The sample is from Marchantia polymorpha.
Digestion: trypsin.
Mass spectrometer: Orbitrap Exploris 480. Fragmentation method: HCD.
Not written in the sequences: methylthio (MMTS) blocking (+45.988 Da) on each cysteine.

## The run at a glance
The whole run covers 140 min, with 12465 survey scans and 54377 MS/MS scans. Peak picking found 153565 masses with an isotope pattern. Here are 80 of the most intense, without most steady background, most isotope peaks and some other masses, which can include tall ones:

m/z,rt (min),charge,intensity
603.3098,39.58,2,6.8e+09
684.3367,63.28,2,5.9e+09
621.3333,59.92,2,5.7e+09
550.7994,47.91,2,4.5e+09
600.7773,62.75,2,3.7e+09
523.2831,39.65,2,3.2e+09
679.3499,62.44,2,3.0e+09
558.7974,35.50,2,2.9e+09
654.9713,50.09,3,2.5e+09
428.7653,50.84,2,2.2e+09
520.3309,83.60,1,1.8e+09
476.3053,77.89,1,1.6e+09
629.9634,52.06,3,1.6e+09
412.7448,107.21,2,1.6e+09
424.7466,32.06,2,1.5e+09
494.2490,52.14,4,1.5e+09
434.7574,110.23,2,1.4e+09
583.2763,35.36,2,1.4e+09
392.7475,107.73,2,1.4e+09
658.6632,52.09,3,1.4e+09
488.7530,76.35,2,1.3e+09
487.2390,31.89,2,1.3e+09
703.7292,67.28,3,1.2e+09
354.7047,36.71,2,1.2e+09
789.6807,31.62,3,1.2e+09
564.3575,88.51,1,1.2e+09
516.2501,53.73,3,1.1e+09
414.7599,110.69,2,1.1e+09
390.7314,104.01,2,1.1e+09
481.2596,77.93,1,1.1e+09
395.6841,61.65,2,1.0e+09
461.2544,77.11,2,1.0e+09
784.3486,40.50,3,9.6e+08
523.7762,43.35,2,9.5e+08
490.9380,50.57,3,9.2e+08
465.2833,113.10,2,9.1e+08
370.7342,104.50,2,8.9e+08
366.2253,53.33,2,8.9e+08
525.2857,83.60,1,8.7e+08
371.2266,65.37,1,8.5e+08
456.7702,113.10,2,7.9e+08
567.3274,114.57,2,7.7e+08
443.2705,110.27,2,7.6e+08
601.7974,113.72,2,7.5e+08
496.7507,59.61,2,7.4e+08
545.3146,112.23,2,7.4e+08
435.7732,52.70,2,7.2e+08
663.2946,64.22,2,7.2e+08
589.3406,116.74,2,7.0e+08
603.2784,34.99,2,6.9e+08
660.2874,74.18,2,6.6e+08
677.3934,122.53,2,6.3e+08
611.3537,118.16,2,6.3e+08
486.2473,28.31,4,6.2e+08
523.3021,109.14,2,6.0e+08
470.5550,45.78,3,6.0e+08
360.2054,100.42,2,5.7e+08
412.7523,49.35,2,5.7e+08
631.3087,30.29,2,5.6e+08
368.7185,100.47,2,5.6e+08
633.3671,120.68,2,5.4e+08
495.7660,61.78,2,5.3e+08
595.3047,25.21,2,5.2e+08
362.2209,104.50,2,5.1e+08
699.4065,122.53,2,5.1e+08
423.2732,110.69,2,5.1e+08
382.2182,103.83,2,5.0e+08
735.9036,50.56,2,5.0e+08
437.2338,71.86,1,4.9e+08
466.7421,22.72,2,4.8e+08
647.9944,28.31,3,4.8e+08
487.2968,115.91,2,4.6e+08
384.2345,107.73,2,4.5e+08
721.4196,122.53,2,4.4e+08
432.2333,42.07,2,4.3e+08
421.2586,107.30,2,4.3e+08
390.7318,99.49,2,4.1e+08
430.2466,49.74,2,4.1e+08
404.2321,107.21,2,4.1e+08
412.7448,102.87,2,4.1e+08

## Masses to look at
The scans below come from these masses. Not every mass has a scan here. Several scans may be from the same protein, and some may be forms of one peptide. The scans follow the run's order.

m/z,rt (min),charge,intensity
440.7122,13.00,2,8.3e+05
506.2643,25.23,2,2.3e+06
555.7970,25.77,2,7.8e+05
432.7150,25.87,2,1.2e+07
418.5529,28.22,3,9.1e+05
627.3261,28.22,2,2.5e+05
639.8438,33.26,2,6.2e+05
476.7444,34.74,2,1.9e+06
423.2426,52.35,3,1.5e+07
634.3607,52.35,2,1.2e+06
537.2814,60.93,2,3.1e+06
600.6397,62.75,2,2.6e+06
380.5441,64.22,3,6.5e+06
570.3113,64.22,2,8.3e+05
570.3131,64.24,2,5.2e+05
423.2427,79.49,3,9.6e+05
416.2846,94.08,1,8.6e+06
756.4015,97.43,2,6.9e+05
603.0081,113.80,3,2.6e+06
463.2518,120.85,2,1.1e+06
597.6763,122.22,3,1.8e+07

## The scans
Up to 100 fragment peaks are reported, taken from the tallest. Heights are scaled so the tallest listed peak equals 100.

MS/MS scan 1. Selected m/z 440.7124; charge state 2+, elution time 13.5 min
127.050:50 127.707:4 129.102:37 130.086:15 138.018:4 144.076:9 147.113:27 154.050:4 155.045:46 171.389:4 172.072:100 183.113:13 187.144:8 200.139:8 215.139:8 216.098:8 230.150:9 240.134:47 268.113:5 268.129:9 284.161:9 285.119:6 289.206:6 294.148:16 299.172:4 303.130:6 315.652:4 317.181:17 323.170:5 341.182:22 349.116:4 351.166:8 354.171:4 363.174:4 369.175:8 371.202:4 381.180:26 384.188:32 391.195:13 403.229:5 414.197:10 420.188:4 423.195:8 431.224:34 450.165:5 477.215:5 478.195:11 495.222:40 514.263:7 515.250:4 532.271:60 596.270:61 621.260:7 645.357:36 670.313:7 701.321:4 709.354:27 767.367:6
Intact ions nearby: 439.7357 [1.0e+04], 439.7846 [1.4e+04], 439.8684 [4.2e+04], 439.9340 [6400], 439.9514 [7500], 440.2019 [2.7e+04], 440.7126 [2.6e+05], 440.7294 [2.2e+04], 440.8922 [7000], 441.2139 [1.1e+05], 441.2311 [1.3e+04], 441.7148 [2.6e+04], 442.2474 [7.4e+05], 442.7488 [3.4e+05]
Candidate sequences:
1. GNLTNSM[Oxidation]K (confidence 99%)
Assignments: 172.072 b2, 596.270 y5, 532.271 y5-CH4SO, 155.045 b2-NH3, 495.222 y4, 129.102 y1-H2O, 645.357 y6-CH4SO, 431.224 y4-CH4SO, 147.113 y1, 709.354 y6, 381.180 y3, 317.181 y3-CH4SO, 294.148 y2, 130.086 y1-NH3, 478.195 y4-NH3, 268.129 b3-NH3, 230.150 y2-CH4SO, 144.076 a2, 369.175 b4-NH3, 215.139 internal LT, 187.144 internal LT-CO, 216.098 internal TN, 670.313 b7-CH4SO, 285.119 internal TNS-H2O, 303.130 internal TNS, 450.165 internal TNSM[Oxidation], 477.215 y4-H2O, 349.116 internal NSM[Oxidation], 363.174 y3-H2O

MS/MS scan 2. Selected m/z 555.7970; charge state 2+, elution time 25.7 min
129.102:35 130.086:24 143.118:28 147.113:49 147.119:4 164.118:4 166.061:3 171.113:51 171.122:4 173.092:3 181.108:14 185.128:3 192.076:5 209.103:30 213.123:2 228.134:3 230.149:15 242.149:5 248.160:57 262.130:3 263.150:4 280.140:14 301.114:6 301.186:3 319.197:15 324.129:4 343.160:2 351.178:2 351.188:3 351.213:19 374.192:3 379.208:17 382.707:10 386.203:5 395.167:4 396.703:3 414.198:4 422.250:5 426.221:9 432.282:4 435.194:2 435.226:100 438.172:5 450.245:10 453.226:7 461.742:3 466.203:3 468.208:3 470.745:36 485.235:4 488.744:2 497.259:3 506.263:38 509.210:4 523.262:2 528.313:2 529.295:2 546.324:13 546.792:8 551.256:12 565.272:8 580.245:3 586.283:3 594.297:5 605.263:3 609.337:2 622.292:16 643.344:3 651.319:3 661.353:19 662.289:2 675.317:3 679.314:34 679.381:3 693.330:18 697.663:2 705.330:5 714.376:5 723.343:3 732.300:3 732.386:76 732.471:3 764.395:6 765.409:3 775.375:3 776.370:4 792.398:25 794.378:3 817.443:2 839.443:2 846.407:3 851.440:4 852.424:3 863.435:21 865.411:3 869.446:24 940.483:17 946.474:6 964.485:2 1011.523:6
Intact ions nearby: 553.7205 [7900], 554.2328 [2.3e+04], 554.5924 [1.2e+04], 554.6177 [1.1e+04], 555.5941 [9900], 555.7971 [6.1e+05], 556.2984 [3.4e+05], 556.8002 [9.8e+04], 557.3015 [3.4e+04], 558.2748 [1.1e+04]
Candidate sequences:
1. VAAHADNLATK (confidence 99%)
Assignments: 435.226 y8++, 732.386 y7, 248.160 y2, 171.113 b2, 147.113 y1, 506.263 y10++, 470.745 y9++, 129.102 y1-H2O, 679.314 b7, 209.103 internal AH, 143.118 a2, 792.398 b8, 130.086 y1-NH3, 869.446 y8, 863.435 b9, 351.213 a4, 661.353 y6, 940.483 y9, 379.208 b4, 230.149 y2-H2O, 319.197 y3, 280.140 internal AAH, 181.108 internal AH-CO, 546.324 y5, 450.245 b5, 426.221 y8-H2O++, 565.272 b6, 546.792 prec-H2O++, 301.114 internal ADN, 1011.523 y10, 946.474 b10-H2O, 242.149 b3, 714.376 y7-H2O, 438.172 internal HADN, 422.250 a5, 414.198 internal ADNL, 324.129 internal HAD, 851.440 y8-H2O, 432.282 y4, 395.167 internal AHAD, 396.703 b8++, 173.092 internal AT, 301.186 y3-H2O, 461.742 y9-H2O++, 185.128 internal LA, 852.424 y8-NH3, 497.259 y10-H2O++, 846.407 b9-NH3, 775.375 b8-NH3, 651.319 a7, 228.134 internal NL, 643.344 y6-H2O, 964.485 b10, 529.295 y5-NH3, 343.160 internal DNL, 662.289 b7-NH3, 351.178 internal AAHA, 528.313 y5-H2O

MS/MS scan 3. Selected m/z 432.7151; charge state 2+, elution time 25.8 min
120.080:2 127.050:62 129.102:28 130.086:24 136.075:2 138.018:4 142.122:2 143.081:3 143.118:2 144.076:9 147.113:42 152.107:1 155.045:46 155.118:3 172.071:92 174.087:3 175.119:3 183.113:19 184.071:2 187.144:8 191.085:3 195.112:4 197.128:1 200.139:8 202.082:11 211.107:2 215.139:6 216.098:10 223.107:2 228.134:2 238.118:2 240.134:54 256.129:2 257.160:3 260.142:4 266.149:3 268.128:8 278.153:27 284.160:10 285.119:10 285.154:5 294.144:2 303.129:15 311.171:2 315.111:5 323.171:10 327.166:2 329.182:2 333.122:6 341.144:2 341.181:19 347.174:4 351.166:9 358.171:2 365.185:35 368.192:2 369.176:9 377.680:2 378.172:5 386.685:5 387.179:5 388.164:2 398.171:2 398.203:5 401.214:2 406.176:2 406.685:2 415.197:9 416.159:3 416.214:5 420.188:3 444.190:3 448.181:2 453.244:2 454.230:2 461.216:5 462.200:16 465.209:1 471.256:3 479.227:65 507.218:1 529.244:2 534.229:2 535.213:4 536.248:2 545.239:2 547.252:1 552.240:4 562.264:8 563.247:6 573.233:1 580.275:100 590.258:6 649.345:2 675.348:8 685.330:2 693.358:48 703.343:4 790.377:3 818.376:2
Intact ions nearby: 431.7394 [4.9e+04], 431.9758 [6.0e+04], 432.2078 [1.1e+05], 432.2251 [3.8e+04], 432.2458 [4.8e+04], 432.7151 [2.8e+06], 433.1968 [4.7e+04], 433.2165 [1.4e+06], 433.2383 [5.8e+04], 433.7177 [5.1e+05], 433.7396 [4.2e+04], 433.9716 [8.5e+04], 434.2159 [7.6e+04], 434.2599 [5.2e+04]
Relative to scan 1, this peptide measures about 15.99 Da lighter. Shared peaks include scan 1's b2 and y1. Shifted by that mass: that scan's y2 to 278.153, y3 to 365.185, y4 to 479.227, y5 to 580.275, y6 to 693.358.
Candidate sequences:
1. GNLTNSMK (confidence 99%)
Assignments: 580.275 y5, 172.071 b2, 479.227 y4, 693.358 y6, 155.045 b2-NH3, 147.113 y1, 365.185 y3, 129.102 y1-H2O, 278.153 y2, 130.086 y1-NH3, 462.200 y4-NH3, 303.129 internal TNS, 202.082 internal NS, 216.098 internal TN, 285.119 internal TNS-H2O, 144.076 a2, 369.176 b4-NH3, 268.128 b3-NH3, 187.144 internal LT-CO, 562.264 y5-H2O, 200.139 internal NL-CO, 675.348 y6-H2O, 333.122 internal NSM, 215.139 internal LT, 563.247 y5-NH3, 416.214 internal LTNS, 461.216 y4-H2O, 315.111 internal NSM-H2O, 285.154 b3, 347.174 y3-H2O, 260.142 y2-H2O, 174.087 internal NS-CO, 790.377 y7-NH3, 257.160 a3, 184.071 internal NS-H2O, 311.171 internal NLT-H2O, 228.134 internal NL, 368.192 b4-H2O, 329.182 internal NLT, 197.128 internal LT-H2O

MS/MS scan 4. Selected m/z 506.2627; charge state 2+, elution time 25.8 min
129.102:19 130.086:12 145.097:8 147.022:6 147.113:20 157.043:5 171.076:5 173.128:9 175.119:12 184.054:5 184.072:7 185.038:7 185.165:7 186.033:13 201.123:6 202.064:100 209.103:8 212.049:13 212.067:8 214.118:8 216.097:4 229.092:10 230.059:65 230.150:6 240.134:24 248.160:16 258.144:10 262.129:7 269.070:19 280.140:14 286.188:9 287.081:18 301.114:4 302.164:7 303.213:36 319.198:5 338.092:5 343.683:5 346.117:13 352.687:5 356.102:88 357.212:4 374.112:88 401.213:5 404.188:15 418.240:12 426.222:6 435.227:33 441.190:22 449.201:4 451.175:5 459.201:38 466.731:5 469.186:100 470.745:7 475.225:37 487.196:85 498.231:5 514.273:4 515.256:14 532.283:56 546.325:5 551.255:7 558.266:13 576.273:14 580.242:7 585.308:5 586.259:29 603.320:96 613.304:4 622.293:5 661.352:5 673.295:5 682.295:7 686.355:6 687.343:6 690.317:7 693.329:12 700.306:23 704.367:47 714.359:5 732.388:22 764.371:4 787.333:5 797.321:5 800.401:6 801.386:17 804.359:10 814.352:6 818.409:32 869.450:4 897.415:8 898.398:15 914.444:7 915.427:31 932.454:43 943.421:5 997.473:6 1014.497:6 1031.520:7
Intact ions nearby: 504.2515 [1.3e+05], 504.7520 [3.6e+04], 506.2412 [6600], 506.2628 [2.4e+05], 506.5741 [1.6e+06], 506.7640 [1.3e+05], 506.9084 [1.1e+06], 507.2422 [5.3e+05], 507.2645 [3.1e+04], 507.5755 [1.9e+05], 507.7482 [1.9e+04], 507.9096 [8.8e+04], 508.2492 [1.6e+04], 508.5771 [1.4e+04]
Relative to scan 2, this peptide measures about 99.07 Da lighter. Recurring here: that scan's y2, y3, y5, y6, y7, y8, y8++ and y9++. Moved by the same mass: that scan's b4 to 280.140 (b3 here), b7 to 580.242 (b6 here), b8 to 693.329 (b7 here), b9 to 764.371 (b8 here).
Candidate sequences:
1. AAHADNLATK (confidence 90%)
Assignments: 435.227 y8++, 732.388 y7, 147.113 y1, 129.102 y1-H2O, 248.160 y2, 280.140 b3, 693.329 b7, 130.086 y1-NH3, 580.242 b6, 262.129 b3-H2O, 470.745 y9++, 426.222 y8-H2O++, 230.150 y2-H2O, 661.352 y6, 546.325 y5, 319.198 y3, 869.450 y8, 764.371 b8

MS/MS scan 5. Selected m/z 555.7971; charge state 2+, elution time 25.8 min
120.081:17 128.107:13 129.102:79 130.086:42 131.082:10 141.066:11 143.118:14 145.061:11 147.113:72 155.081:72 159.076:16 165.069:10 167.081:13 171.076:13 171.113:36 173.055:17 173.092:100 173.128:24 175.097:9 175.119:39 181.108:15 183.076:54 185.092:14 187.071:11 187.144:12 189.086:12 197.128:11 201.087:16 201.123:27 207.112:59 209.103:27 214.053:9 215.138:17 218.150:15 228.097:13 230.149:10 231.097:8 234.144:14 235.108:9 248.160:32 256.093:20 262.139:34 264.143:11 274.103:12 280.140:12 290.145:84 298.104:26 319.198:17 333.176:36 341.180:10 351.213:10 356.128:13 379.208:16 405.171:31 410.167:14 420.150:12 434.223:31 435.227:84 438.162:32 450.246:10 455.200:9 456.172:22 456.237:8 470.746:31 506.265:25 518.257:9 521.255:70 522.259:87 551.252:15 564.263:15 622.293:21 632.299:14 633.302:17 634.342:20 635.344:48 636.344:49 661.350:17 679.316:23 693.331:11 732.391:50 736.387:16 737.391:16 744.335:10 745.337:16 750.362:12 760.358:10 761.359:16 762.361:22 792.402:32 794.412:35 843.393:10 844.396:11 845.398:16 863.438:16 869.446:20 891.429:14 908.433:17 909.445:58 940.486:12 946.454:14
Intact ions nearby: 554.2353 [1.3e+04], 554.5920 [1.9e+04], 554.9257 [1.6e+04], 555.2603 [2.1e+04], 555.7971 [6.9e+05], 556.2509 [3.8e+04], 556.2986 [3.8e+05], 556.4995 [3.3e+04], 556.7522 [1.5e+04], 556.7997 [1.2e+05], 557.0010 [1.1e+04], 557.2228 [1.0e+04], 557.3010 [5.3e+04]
The same precursor as scan 2 and at about the same time. The peaks in common include that scan's y3, y6, y7, y8, y8++, y9, y9++ and y10++.
Candidate sequences:
1. VAAHADNLATK (confidence 99%)
Assignments: 435.227 y8++, 129.102 y1-H2O, 147.113 y1, 732.391 y7, 130.086 y1-NH3, 171.113 b2, 792.402 b8, 248.160 y2, 470.746 y9++, 506.265 y10++, 679.316 b7, 869.446 y8, 661.350 y6, 319.198 y3, 379.208 b4, 863.438 b9, 143.118 a2, 280.140 internal AAH, 940.486 y9, 351.213 a4, 230.149 y2-H2O, 450.246 b5

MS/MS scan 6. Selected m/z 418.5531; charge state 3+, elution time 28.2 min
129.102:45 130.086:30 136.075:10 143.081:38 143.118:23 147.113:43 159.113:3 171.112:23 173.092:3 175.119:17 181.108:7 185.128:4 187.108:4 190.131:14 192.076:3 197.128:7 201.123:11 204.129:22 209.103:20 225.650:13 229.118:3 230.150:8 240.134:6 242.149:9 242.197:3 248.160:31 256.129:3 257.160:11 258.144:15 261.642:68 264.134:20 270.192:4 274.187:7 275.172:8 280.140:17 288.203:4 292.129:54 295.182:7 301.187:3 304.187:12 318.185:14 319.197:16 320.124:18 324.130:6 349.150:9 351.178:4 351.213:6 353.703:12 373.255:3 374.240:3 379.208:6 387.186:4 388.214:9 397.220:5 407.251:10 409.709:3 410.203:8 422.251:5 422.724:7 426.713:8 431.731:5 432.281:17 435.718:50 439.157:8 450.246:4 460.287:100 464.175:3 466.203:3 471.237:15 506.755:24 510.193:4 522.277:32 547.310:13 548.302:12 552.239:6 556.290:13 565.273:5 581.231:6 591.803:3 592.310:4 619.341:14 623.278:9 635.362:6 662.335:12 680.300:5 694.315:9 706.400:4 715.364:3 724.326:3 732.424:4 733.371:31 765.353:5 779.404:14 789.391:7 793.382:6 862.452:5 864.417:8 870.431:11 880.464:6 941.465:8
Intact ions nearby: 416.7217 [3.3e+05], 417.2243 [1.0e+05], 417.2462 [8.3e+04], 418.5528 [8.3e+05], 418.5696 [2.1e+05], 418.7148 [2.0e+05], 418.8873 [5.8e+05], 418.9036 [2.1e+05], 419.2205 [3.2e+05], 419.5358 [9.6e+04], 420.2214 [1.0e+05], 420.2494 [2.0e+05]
Against scan 5, the neutral mass is about 143.06 Da heavier. Shared peaks include scan 5's y1, y2 and y3. Moved by the same mass, divided by the ion's charge: scan 5's y8++ to 506.755 (y10++ here).
Candidate sequences:
1. AAVAAHADN[Deamidated]LATK (confidence 99%)
Assignments: 435.718 y8++, 129.102 y1-H2O, 147.113 y1, 143.081 b2, 733.371 y7, 248.160 y2, 130.086 y1-NH3, 506.755 y10++, 432.281 y4, 280.140 internal AAH, 319.197 y3, 471.237 y9++, 556.290 y11++, 547.310 y5, 662.335 y6, 870.431 y8, 242.149 b3, 439.157 internal HADN[Deamidated], 230.150 y2-H2O, 941.465 y9, 426.713 y8-H2O++, 379.208 internal VAAH, 324.130 internal HAD, 351.178 internal AAHA, 591.803 y12++, 715.364 y7-H2O, 301.187 y3-H2O

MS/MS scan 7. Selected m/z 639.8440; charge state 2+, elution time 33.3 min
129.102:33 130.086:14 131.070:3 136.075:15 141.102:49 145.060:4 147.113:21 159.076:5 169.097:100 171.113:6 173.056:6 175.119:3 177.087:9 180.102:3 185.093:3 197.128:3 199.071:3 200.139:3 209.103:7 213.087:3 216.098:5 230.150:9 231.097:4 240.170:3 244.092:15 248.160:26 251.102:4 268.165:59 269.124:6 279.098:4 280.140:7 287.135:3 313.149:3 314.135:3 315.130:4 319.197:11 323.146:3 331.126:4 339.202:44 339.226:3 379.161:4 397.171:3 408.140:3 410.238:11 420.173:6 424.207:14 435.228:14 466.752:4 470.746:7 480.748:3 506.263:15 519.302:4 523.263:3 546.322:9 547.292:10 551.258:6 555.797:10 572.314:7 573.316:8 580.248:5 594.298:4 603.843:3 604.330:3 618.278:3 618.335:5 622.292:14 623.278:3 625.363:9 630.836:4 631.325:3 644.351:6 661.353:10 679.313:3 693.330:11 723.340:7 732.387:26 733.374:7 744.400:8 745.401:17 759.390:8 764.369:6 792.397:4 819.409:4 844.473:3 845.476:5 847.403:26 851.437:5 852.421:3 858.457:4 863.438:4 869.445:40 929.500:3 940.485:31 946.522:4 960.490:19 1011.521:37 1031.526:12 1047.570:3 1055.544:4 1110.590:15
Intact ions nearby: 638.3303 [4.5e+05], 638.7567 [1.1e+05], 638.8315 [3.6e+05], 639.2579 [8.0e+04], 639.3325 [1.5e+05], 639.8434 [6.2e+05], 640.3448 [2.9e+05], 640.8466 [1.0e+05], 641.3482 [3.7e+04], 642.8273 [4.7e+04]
Compared with scan 6, this peptide measures about 25.04 Da heavier. Shared peaks include scan 6's y1, y2 and y3.
Candidate sequences:
1. [Delta:H(2)C(2)]-AAVAAHADNLATK (confidence 85%)
Assignments: 169.097 b2, 268.165 b3, 141.102 a2, 339.202 b4, 869.445 y8, 1011.521 y10, 129.102 y1-H2O, 940.485 y9, 847.403 b9, 732.387 y7, 248.160 y2, 147.113 y1, 960.490 b10, 1110.590 y11, 506.263 y10++, 130.086 y1-NH3, 435.228 y8++, 424.207 b9++, 1031.526 b11, 319.197 y3, 410.238 b5, 555.797 y11++, 661.353 y6, 546.322 y5, 230.150 y2-H2O, 470.746 y9++, 280.140 internal AAH, 209.103 internal AH, 171.113 internal AV, 851.437 y8-H2O, 618.335 b7, 819.409 a9, 630.836 prec-H2O++, 480.748 b10++, 240.170 a3, 852.421 y8-NH3, 631.325 prec-NH3++

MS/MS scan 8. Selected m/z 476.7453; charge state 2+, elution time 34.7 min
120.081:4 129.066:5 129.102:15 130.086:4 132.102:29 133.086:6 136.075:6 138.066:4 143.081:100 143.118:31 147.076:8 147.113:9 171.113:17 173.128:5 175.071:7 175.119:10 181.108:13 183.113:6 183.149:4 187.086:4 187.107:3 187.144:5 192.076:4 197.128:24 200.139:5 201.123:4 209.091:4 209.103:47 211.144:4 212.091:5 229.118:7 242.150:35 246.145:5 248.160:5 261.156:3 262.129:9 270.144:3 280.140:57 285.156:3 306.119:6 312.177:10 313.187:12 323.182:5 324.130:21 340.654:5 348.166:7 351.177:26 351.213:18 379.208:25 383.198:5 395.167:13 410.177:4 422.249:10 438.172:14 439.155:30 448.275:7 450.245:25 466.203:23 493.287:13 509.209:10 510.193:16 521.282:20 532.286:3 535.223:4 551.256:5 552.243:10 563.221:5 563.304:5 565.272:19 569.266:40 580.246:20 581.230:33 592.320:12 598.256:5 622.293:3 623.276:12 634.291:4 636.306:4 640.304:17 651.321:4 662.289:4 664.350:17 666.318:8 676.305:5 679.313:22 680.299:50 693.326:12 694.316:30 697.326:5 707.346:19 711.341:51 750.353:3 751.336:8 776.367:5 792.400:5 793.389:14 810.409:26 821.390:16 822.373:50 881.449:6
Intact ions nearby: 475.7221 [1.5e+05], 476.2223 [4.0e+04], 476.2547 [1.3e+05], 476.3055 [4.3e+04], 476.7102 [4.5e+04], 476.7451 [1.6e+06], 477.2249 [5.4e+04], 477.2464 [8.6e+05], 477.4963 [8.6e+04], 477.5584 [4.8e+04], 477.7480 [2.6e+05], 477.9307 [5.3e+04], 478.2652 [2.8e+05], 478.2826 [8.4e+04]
Relative to scan 6, this peptide measures about 301.16 Da lighter. The peaks in common include that scan's b2 and b3. Moved by the same mass: that scan's y5 to 246.145 (y2 here), y8 to 569.266 (y5 here), y9 to 640.304 (y6 here).
Candidate sequences:
1. AAVAAHADNL (confidence 99%)
Assignments: 143.081 b2, 280.140 internal AAH, 711.341 y7, 569.266 y5, 242.150 b3, 694.316 y7-NH3, 132.102 y1, 810.409 y8, 351.177 internal AAHA, 379.208 internal VAAH, 324.130 internal HAD, 521.282 b6, 707.346 b8, 640.304 y6, 821.390 b9, 793.389 y8-NH3, 438.172 internal HADN, 395.167 internal AHAD, 493.287 a6, 623.276 y6-NH3, 592.320 b7, 693.326 y7-H2O, 313.187 b4, 552.243 y5-NH3, 229.118 y2-NH3, 881.449 y9, 246.145 y2, 792.400 y8-H2O, 551.256 y5-H2O, 622.293 y6-H2O

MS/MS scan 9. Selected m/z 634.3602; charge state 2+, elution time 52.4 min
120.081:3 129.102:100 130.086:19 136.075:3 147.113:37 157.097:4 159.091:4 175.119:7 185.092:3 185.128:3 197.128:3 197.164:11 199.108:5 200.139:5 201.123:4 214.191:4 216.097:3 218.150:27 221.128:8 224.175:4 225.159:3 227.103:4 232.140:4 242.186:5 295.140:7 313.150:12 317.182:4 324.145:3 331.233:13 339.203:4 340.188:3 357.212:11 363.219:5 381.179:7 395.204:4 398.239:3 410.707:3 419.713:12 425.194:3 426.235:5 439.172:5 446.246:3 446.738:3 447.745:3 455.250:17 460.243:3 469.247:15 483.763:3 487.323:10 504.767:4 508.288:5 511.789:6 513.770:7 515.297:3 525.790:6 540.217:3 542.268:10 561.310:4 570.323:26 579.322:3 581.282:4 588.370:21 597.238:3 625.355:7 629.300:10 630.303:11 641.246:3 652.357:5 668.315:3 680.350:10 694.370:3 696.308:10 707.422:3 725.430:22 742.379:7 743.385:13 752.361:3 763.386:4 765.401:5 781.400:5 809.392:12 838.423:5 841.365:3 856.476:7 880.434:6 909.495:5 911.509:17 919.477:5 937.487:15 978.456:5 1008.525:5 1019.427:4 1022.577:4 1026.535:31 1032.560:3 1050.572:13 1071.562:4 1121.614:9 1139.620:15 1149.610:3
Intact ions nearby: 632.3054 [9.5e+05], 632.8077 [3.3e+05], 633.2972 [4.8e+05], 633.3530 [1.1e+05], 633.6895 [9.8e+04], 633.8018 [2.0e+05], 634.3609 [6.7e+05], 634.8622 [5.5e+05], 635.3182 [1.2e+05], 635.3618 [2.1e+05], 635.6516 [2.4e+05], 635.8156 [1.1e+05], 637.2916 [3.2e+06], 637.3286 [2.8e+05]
Candidate sequences:
1. KIDWHTGVLAK (confidence 99%)
Assignments: 129.102 y1-H2O, 147.113 y1, 1026.535 y9, 218.150 y2, 725.430 y7, 588.370 y6, 130.086 y1-NH3, 911.509 y8, 937.487 b8, 469.247 b8++, 1139.620 y10, 331.233 y3, 1050.572 b9, 419.713 b7++, 357.212 b3, 487.323 y5, 680.350 b5, 1121.614 b10, 513.770 y9++, 625.355 prec-H2O++, 525.790 b9++, 200.139 y2-H2O, 439.172 internal DWH, 242.186 b2, 838.423 b7, 1008.525 y9-H2O, 652.357 a5, 919.477 b8-H2O, 363.219 y7++, 909.495 a8, 781.400 b6, 224.175 b2-H2O, 561.310 b10++, 214.191 a2, 157.097 internal GV, 159.091 imm. W, 504.767 y9-H2O++, 339.203 b3-H2O, 1022.577 a9, 763.386 b6-H2O, 395.204 internal HTGV, 201.123 y2-NH3, 425.194 internal WHT, 540.217 internal DWHT, 410.707 b7-H2O++, 707.422 y7-H2O, 1032.560 b9-H2O, 324.145 internal WH, 225.159 b2-NH3, 185.128 internal LA, 447.745 y8-NH3++, 460.243 b8-H2O++, 340.188 b3-NH3

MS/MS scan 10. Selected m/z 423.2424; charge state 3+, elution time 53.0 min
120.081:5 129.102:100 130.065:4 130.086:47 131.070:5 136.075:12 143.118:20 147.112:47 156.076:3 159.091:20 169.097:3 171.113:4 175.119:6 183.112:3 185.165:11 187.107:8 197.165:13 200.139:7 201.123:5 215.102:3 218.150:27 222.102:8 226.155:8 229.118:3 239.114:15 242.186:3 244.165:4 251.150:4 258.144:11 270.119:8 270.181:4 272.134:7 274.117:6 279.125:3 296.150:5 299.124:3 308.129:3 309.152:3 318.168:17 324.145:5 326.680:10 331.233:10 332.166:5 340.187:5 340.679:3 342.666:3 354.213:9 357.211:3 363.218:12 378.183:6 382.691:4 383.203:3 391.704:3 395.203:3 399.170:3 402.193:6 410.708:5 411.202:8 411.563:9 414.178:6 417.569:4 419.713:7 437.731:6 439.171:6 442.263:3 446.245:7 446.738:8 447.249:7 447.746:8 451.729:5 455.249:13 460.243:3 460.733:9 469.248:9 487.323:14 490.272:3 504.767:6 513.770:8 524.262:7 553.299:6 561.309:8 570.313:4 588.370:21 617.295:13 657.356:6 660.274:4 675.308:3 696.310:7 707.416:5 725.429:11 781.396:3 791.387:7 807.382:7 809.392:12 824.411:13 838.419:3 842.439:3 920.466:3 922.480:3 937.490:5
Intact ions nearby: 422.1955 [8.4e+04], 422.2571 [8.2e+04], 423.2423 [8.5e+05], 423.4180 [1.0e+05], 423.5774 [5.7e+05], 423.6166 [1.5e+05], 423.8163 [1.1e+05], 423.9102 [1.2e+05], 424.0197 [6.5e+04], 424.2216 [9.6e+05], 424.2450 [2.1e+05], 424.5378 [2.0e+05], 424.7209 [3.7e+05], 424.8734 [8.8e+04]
Same neutral mass as scan 9, in a different charge state. Shared peaks include scan 9's y1, y2, y3, y5, y6, y7, y7++ and y9++.
Candidate sequences:
1. KIDWHTGVLAK (confidence 99%)
Assignments: 129.102 y1-H2O, 130.086 y1-NH3, 147.112 y1, 218.150 y2, 588.370 y6, 159.091 imm. W, 239.114 internal HT, 487.323 y5, 363.218 y7++, 725.429 y7, 258.144 internal TGV, 331.233 y3, 354.213 y7-H2O++, 469.248 b8++, 460.733 b8-NH3++, 411.202 b7-NH3++, 447.746 y8-NH3++, 561.309 b10++, 513.770 y9++, 200.139 y2-H2O, 447.249 y8-H2O++, 419.713 b7++, 504.767 y9-H2O++, 439.171 internal DWH, 296.150 internal WH-CO, 707.416 y7-H2O, 324.145 internal WH, 332.166 b5-NH3++, 410.708 b7-H2O++, 340.187 b3-NH3, 201.123 y2-NH3, 937.490 b8, 270.181 internal GVL, 417.569 prec-NH3+++, 244.165 y5++, 382.691 b6-NH3++, 570.313 y10++, 357.211 b3, 920.466 b8-NH3, 229.118 internal ID, 395.203 internal HTGV, 838.419 b7, 340.679 b5++, 781.396 b6, 460.243 b8-H2O++, 242.186 b2

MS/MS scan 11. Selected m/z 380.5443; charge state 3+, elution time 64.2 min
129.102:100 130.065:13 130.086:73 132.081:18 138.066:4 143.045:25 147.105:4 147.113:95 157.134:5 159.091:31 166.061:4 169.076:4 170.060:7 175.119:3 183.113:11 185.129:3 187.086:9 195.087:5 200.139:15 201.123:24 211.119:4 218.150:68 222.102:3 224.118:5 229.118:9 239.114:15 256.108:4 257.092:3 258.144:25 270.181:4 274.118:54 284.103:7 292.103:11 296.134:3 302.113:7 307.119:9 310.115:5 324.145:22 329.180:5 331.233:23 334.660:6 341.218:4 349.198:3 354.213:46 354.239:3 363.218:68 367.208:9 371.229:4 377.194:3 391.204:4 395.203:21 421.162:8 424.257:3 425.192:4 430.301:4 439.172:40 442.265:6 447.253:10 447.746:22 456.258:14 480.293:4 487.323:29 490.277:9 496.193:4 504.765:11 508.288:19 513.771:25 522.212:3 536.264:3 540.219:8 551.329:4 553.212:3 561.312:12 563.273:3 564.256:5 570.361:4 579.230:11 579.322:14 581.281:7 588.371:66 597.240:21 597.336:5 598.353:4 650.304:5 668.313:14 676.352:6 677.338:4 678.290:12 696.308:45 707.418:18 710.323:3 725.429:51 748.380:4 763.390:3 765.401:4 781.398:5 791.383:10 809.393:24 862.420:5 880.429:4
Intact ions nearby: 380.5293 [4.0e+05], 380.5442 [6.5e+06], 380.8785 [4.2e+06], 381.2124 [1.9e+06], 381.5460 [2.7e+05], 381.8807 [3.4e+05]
Compared with scan 10, the neutral mass is about 128.09 Da lighter. Shared peaks include scan 10's y1, y2, y3, y5, y6, y7, y7++ and y9++. Moved by the same mass: that scan's b3 to 229.118 (b2 here), b7 to 710.323 (b6 here), b8 to 809.393 (b7 here).
Candidate sequences:
1. IDWHTGVLAK (confidence 99%)
Assignments: 129.102 y1-H2O, 147.113 y1, 130.086 y1-NH3, 363.218 y7++, 218.150 y2, 588.371 y6, 274.118 internal DW-CO, 725.429 y7, 354.213 y7-H2O++, 439.172 internal DWH, 159.091 imm. W, 487.323 y5, 513.771 y9++, 258.144 internal TGV, 201.123 a2, 809.393 b7, 331.233 y3, 324.145 internal WH, 447.746 y8-NH3++, 395.203 internal HTGV, 707.418 y7-H2O, 200.139 y2-H2O, 239.114 internal HT, 456.258 y8++, 504.765 y9-H2O++, 447.253 y8-H2O++, 791.383 b7-H2O, 229.118 b2, 540.219 internal DWHT, 302.113 internal DW, 781.398 a7, 157.134 internal LA-CO, 425.192 internal WHT, 270.181 internal GVL, 570.361 y6-H2O, 341.218 internal GVLA, 371.229 internal TGVL, 430.301 y4, 211.119 internal HT-CO, 710.323 b6, 185.129 internal LA, 296.134 internal HTG

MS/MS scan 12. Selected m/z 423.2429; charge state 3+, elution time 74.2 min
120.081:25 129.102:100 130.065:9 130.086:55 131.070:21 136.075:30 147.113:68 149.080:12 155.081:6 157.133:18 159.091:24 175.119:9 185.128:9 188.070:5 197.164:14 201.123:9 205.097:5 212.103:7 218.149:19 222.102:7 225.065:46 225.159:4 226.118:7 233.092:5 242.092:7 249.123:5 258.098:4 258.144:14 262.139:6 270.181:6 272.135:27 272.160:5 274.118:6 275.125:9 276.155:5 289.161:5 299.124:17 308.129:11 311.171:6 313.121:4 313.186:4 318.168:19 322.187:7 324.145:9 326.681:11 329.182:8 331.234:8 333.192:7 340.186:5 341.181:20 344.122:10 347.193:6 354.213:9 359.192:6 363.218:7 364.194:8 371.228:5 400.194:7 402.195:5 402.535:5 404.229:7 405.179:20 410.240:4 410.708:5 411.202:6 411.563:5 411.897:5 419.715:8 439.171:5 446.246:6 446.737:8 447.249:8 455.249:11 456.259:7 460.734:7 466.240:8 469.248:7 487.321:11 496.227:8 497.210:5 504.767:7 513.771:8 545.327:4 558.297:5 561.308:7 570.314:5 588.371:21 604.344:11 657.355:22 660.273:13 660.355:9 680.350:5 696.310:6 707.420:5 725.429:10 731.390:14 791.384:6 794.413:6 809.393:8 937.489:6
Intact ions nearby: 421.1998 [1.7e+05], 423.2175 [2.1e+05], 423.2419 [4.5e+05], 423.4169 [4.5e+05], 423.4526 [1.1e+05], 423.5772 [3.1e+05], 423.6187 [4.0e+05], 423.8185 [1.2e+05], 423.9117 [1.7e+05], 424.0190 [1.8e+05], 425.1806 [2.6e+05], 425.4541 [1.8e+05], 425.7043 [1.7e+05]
The same neutral mass as scan 9, in a different charge state, but 22 min later. Recurring here: that scan's y1, y2, y3, y5, y6, y7, y7++ and y9++.
Candidate sequences:
1. KIDWHTGVLAK (confidence 99%)
Assignments: 129.102 y1-H2O, 147.113 y1, 130.086 y1-NH3, 159.091 imm. W, 588.371 y6, 218.149 y2, 258.144 internal TGV, 487.321 y5, 725.429 y7, 354.213 y7-H2O++, 201.123 y2-NH3, 331.234 y3, 513.771 y9++, 447.249 y8-H2O++, 419.715 b7++, 363.218 y7++, 460.734 b8-NH3++, 469.248 b8++, 561.308 b10++, 504.767 y9-H2O++, 456.259 y8++, 270.181 internal GVL, 411.202 b7-NH3++, 937.489 b8, 340.186 b3-NH3, 680.350 b5, 439.171 internal DWH, 707.420 y7-H2O, 570.314 y10++, 371.228 internal TGVL, 410.708 b7-H2O++, 225.159 b2-NH3

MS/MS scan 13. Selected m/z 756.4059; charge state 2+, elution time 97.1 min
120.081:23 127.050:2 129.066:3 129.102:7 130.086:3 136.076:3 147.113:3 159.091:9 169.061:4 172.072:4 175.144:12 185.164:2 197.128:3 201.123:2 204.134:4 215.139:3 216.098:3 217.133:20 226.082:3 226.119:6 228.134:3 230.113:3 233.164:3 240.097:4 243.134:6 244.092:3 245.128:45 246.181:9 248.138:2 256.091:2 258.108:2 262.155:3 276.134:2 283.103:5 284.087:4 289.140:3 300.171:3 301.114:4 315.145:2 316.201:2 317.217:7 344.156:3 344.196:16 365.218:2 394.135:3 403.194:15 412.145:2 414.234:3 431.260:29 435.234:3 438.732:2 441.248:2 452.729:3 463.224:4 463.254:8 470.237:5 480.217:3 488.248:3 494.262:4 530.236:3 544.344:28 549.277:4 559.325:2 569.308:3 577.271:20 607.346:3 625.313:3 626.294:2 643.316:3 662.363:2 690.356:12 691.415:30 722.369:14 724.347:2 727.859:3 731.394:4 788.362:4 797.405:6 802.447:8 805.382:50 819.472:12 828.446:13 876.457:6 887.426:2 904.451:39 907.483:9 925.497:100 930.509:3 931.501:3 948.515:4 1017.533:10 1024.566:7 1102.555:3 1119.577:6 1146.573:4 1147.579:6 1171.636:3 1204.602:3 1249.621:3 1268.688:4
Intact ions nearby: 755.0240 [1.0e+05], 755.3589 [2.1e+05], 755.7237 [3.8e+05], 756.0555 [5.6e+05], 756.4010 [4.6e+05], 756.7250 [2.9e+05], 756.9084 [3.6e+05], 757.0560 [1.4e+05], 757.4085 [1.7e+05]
Candidate sequences:
1. GSVPFVPPGIEIDGK (confidence 98%)
Assignments: 925.497 y9, 120.081 imm. F, 344.196 internal VPF, 828.446 y8, 907.483 y9-H2O, 463.254 y9++, 1024.566 y10, 129.102 y1-H2O, 226.119 b3-H2O, 470.237 b5-H2O, 731.394 y7, 494.262 internal PPGIE, 204.134 y2, 1268.688 y12, 569.308 b6-H2O, 130.086 y1-NH3, 607.346 internal PPGIEI, 147.113 y1, 414.234 y4-H2O, 1171.636 y11, 488.248 b5, 127.050 b2-H2O, 365.218 internal PPGI, 441.248 internal PFVP

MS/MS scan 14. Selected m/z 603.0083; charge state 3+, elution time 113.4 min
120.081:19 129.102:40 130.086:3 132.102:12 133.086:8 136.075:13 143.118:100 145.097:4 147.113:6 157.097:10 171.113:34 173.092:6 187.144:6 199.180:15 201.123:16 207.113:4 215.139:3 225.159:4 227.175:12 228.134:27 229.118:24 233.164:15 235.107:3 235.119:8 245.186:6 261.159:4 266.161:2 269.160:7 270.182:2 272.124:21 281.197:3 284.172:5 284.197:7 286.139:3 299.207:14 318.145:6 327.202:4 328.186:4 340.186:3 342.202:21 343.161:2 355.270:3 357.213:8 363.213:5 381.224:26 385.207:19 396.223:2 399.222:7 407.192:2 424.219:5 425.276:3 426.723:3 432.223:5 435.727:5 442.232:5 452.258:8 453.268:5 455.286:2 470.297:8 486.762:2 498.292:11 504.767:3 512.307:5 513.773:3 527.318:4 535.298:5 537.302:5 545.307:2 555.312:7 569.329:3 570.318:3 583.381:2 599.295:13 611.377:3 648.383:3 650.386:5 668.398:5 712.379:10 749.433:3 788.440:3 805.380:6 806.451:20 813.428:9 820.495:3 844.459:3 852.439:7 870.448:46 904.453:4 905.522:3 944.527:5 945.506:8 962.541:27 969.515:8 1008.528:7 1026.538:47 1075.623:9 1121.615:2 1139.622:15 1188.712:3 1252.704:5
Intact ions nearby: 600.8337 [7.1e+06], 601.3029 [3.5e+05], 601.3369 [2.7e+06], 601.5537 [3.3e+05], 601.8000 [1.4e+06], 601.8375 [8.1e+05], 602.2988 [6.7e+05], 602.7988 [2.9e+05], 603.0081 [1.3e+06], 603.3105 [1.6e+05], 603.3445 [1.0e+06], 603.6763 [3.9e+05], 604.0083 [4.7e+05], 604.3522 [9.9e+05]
Candidate sequences:
1. GLGVDILIGVGTIM[Oxidation]APHK (confidence 99%)
Assignments: 143.118 a2, 1026.538 y10, 870.448 y8, 129.102 y1-H2O, 171.113 b2, 962.541 y10-CH4SO, 228.134 b3, 381.224 y3, 229.118 internal DI, 342.202 internal DIL, 272.124 internal GVD, 806.451 y8-CH4SO, 385.207 internal LGVD, 201.123 internal DI-CO, 199.180 internal IL-CO, 1139.622 y11, 299.207 a4, 599.295 y5, 227.175 internal IL, 712.379 y6, 157.097 internal GV, 813.428 y7, 1075.623 y11-CH4SO, 452.258 y4, 969.515 y9, 235.119 internal PH, 555.312 b6, 852.439 y8-H2O, 284.197 internal LIG, 1008.528 y10-H2O, 187.144 internal TI-CO, 147.113 y1, 424.219 b5-H2O, 668.398 b7, 442.232 b5, 650.386 b7-H2O, 535.298 y5-CH4SO, 1252.704 y12, 363.213 y3-H2O, 537.302 b6-H2O, 435.727 y8++, 284.172 y2, 327.202 b4, 328.186 internal VDI, 527.318 a6, 905.522 y9-CH4SO, 648.383 y6-CH4SO, 513.773 y10++, 1188.712 y12-CH4SO, 130.086 y1-NH3, 215.139 internal TI, 570.318 y11++, 504.767 y10-H2O++, 749.433 y7-CH4SO, 426.723 y8-H2O++, 820.495 b9-H2O, 1121.615 y11-H2O, 270.182 internal LGV, 266.161 y2-H2O, 455.286 internal DILI

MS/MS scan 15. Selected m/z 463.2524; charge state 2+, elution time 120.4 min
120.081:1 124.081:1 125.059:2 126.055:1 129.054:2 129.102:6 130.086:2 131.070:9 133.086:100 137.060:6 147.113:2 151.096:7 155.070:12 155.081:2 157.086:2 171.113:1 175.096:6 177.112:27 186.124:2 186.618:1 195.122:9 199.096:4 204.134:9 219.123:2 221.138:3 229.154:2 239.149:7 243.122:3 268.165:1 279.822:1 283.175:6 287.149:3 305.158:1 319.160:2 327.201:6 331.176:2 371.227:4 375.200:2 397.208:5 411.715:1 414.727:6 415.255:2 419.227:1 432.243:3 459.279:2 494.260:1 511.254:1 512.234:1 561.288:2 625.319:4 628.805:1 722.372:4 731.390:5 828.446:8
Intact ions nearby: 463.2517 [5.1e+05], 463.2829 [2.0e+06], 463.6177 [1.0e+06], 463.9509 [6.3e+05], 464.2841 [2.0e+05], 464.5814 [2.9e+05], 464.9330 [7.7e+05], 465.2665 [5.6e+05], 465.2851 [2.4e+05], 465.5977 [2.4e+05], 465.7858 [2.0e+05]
Compared with scan 13, the neutral mass is about 586.31 Da lighter. Shared peaks include that scan's y1, y2, y7 and y8.
Candidate sequences:
1. PPGIEIDGK (confidence 90%)
Assignments: 204.134 y2, 828.446 y8, 129.102 y1-H2O, 414.727 y8++, 731.390 y7, 722.372 b7, 432.243 y4, 319.160 y3, 130.086 y1-NH3, 186.124 y2-H2O, 147.113 y1, 561.288 y5, 494.260 b5

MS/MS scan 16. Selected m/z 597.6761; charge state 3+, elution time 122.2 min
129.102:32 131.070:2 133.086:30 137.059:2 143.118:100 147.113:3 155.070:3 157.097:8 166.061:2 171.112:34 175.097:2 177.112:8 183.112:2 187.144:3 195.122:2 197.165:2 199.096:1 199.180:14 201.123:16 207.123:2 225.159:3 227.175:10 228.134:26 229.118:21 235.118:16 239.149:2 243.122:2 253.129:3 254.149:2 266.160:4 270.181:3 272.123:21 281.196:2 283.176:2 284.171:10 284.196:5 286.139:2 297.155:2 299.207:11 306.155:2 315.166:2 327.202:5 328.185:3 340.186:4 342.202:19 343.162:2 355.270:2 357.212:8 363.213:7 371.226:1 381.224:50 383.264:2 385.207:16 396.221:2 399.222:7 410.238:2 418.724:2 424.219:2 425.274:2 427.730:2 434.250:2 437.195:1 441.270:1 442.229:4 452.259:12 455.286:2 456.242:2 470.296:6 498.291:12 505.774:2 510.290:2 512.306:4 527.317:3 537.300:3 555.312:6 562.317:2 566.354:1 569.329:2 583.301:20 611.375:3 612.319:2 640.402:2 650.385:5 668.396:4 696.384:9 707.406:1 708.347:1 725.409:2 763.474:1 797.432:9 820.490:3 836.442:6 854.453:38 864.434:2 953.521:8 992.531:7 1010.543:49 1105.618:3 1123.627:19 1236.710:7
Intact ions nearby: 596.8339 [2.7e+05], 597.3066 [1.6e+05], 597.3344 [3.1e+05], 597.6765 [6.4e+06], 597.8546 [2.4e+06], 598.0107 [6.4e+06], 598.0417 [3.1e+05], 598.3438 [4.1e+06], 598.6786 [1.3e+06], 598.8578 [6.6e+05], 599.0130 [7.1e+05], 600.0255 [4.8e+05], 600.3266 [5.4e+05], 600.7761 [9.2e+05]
Compared with scan 14, this peptide measures about 16.00 Da lighter. Recurring here: that scan's b4, b5, b6, b7, y1, y2, y3 and y4. Moved by the same mass, divided by the ion's charge: that scan's y5 to 583.301, y6 to 696.384, y7 to 797.432, y8 to 854.453, y8++ to 427.730.
Candidate sequences:
1. GLGVDILIGVGTIMAPHK (confidence 99%)
Assignments: 143.118 a2, 381.224 y3, 1010.543 y10, 854.453 y8, 171.112 b2, 129.102 y1-H2O, 228.134 b3, 272.123 internal GVD, 229.118 internal DI, 583.301 y5, 1123.627 y11, 342.202 internal DIL, 385.207 internal LGVD, 235.118 internal PH, 201.123 internal DI-CO, 199.180 internal IL-CO, 452.259 y4, 299.207 a4, 284.171 y2, 227.175 internal IL, 797.432 y7, 696.384 y6, 953.521 y9, 157.097 internal GV, 992.531 y10-H2O, 399.222 y7++, 1236.710 y12, 363.213 y3-H2O, 836.442 y8-H2O, 555.312 b6, 284.196 internal LIG, 327.202 b4, 650.385 b7-H2O, 668.396 b7, 266.160 y2-H2O, 340.186 y6-NH3++, 442.229 b5, 147.113 y1, 328.185 internal VDI, 537.300 b6-H2O, 820.490 b9-H2O, 1105.618 y11-H2O, 270.181 internal LGV, 527.317 a6, 207.123 internal PH-CO, 424.219 b5-H2O, 562.317 y11++, 640.402 a7, 427.730 y8++, 455.286 internal DILI, 505.774 y10++, 306.155 internal APH, 383.264 internal LIGV, 315.166 internal GVGT, 418.724 y8-H2O++, 434.250 y4-H2O, 371.226 internal VGTI, 441.270 internal VDIL, 437.195 internal MAPH, 763.474 b8-H2O

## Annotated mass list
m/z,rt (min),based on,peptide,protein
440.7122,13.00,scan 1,GNLTNSM[Oxidation]K,Dihydrolipoyl dehydrogenase (A0A176VSI1)
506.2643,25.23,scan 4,AAHADNLATK,Dihydrolipoyl dehydrogenase (A0A176VSI1)
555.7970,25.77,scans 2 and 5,VAAHADNLATK,Dihydrolipoyl dehydrogenase (A0A176VSI1)
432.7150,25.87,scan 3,GNLTNSMK,Dihydrolipoyl dehydrogenase (A0A176VSI1)
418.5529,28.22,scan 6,AAVAAHADN[Deamidated]LATK,Dihydrolipoyl dehydrogenase (A0A176VSI1)
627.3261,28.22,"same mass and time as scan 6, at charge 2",AAVAAHADN[Deamidated]LATK,Dihydrolipoyl dehydrogenase (A0A176VSI1)
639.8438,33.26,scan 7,[Delta:H(2)C(2)]-AAVAAHADNLATK,Dihydrolipoyl dehydrogenase (A0A176VSI1)
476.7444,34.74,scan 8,AAVAAHADNL,Dihydrolipoyl dehydrogenase (A0A176VSI1)
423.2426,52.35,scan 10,KIDWHTGVLAK,Dihydrolipoyl dehydrogenase (A0A176VSI1)
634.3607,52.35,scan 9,KIDWHTGVLAK,Dihydrolipoyl dehydrogenase (A0A176VSI1)
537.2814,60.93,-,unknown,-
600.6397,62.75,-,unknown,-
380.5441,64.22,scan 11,IDWHTGVLAK,Dihydrolipoyl dehydrogenase (A0A176VSI1)
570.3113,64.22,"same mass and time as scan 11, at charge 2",IDWHTGVLAK,Dihydrolipoyl dehydrogenase (A0A176VSI1)
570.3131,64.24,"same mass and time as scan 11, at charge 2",IDWHTGVLAK,Dihydrolipoyl dehydrogenase (A0A176VSI1)
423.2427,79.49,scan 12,KIDWHTGVLAK,Dihydrolipoyl dehydrogenase (A0A176VSI1)
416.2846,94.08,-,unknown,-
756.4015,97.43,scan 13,GSVPFVPPGIEIDGK,Dihydrolipoyl dehydrogenase (A0A176VSI1)
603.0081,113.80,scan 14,GLGVDILIGVGTIM[Oxidation]APHK,Dihydrolipoyl dehydrogenase (A0A176VSI1)
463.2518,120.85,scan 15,PPGIEIDGK,Dihydrolipoyl dehydrogenase (A0A176VSI1)
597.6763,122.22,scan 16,GLGVDILIGVGTIMAPHK,Dihydrolipoyl dehydrogenase (A0A176VSI1)

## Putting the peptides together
- Scans 1, 2, 3, 4, 5, 6, 7, 8, 9, 10, 11, 12, 13, 14, 15 and 16: 10 peptides of Dihydrolipoyl dehydrogenase (AXG93_369s1030, A0A176VSI1). These scans cover residues 172-184, 187-212, 235-249 and 320-330 of its 580 residues.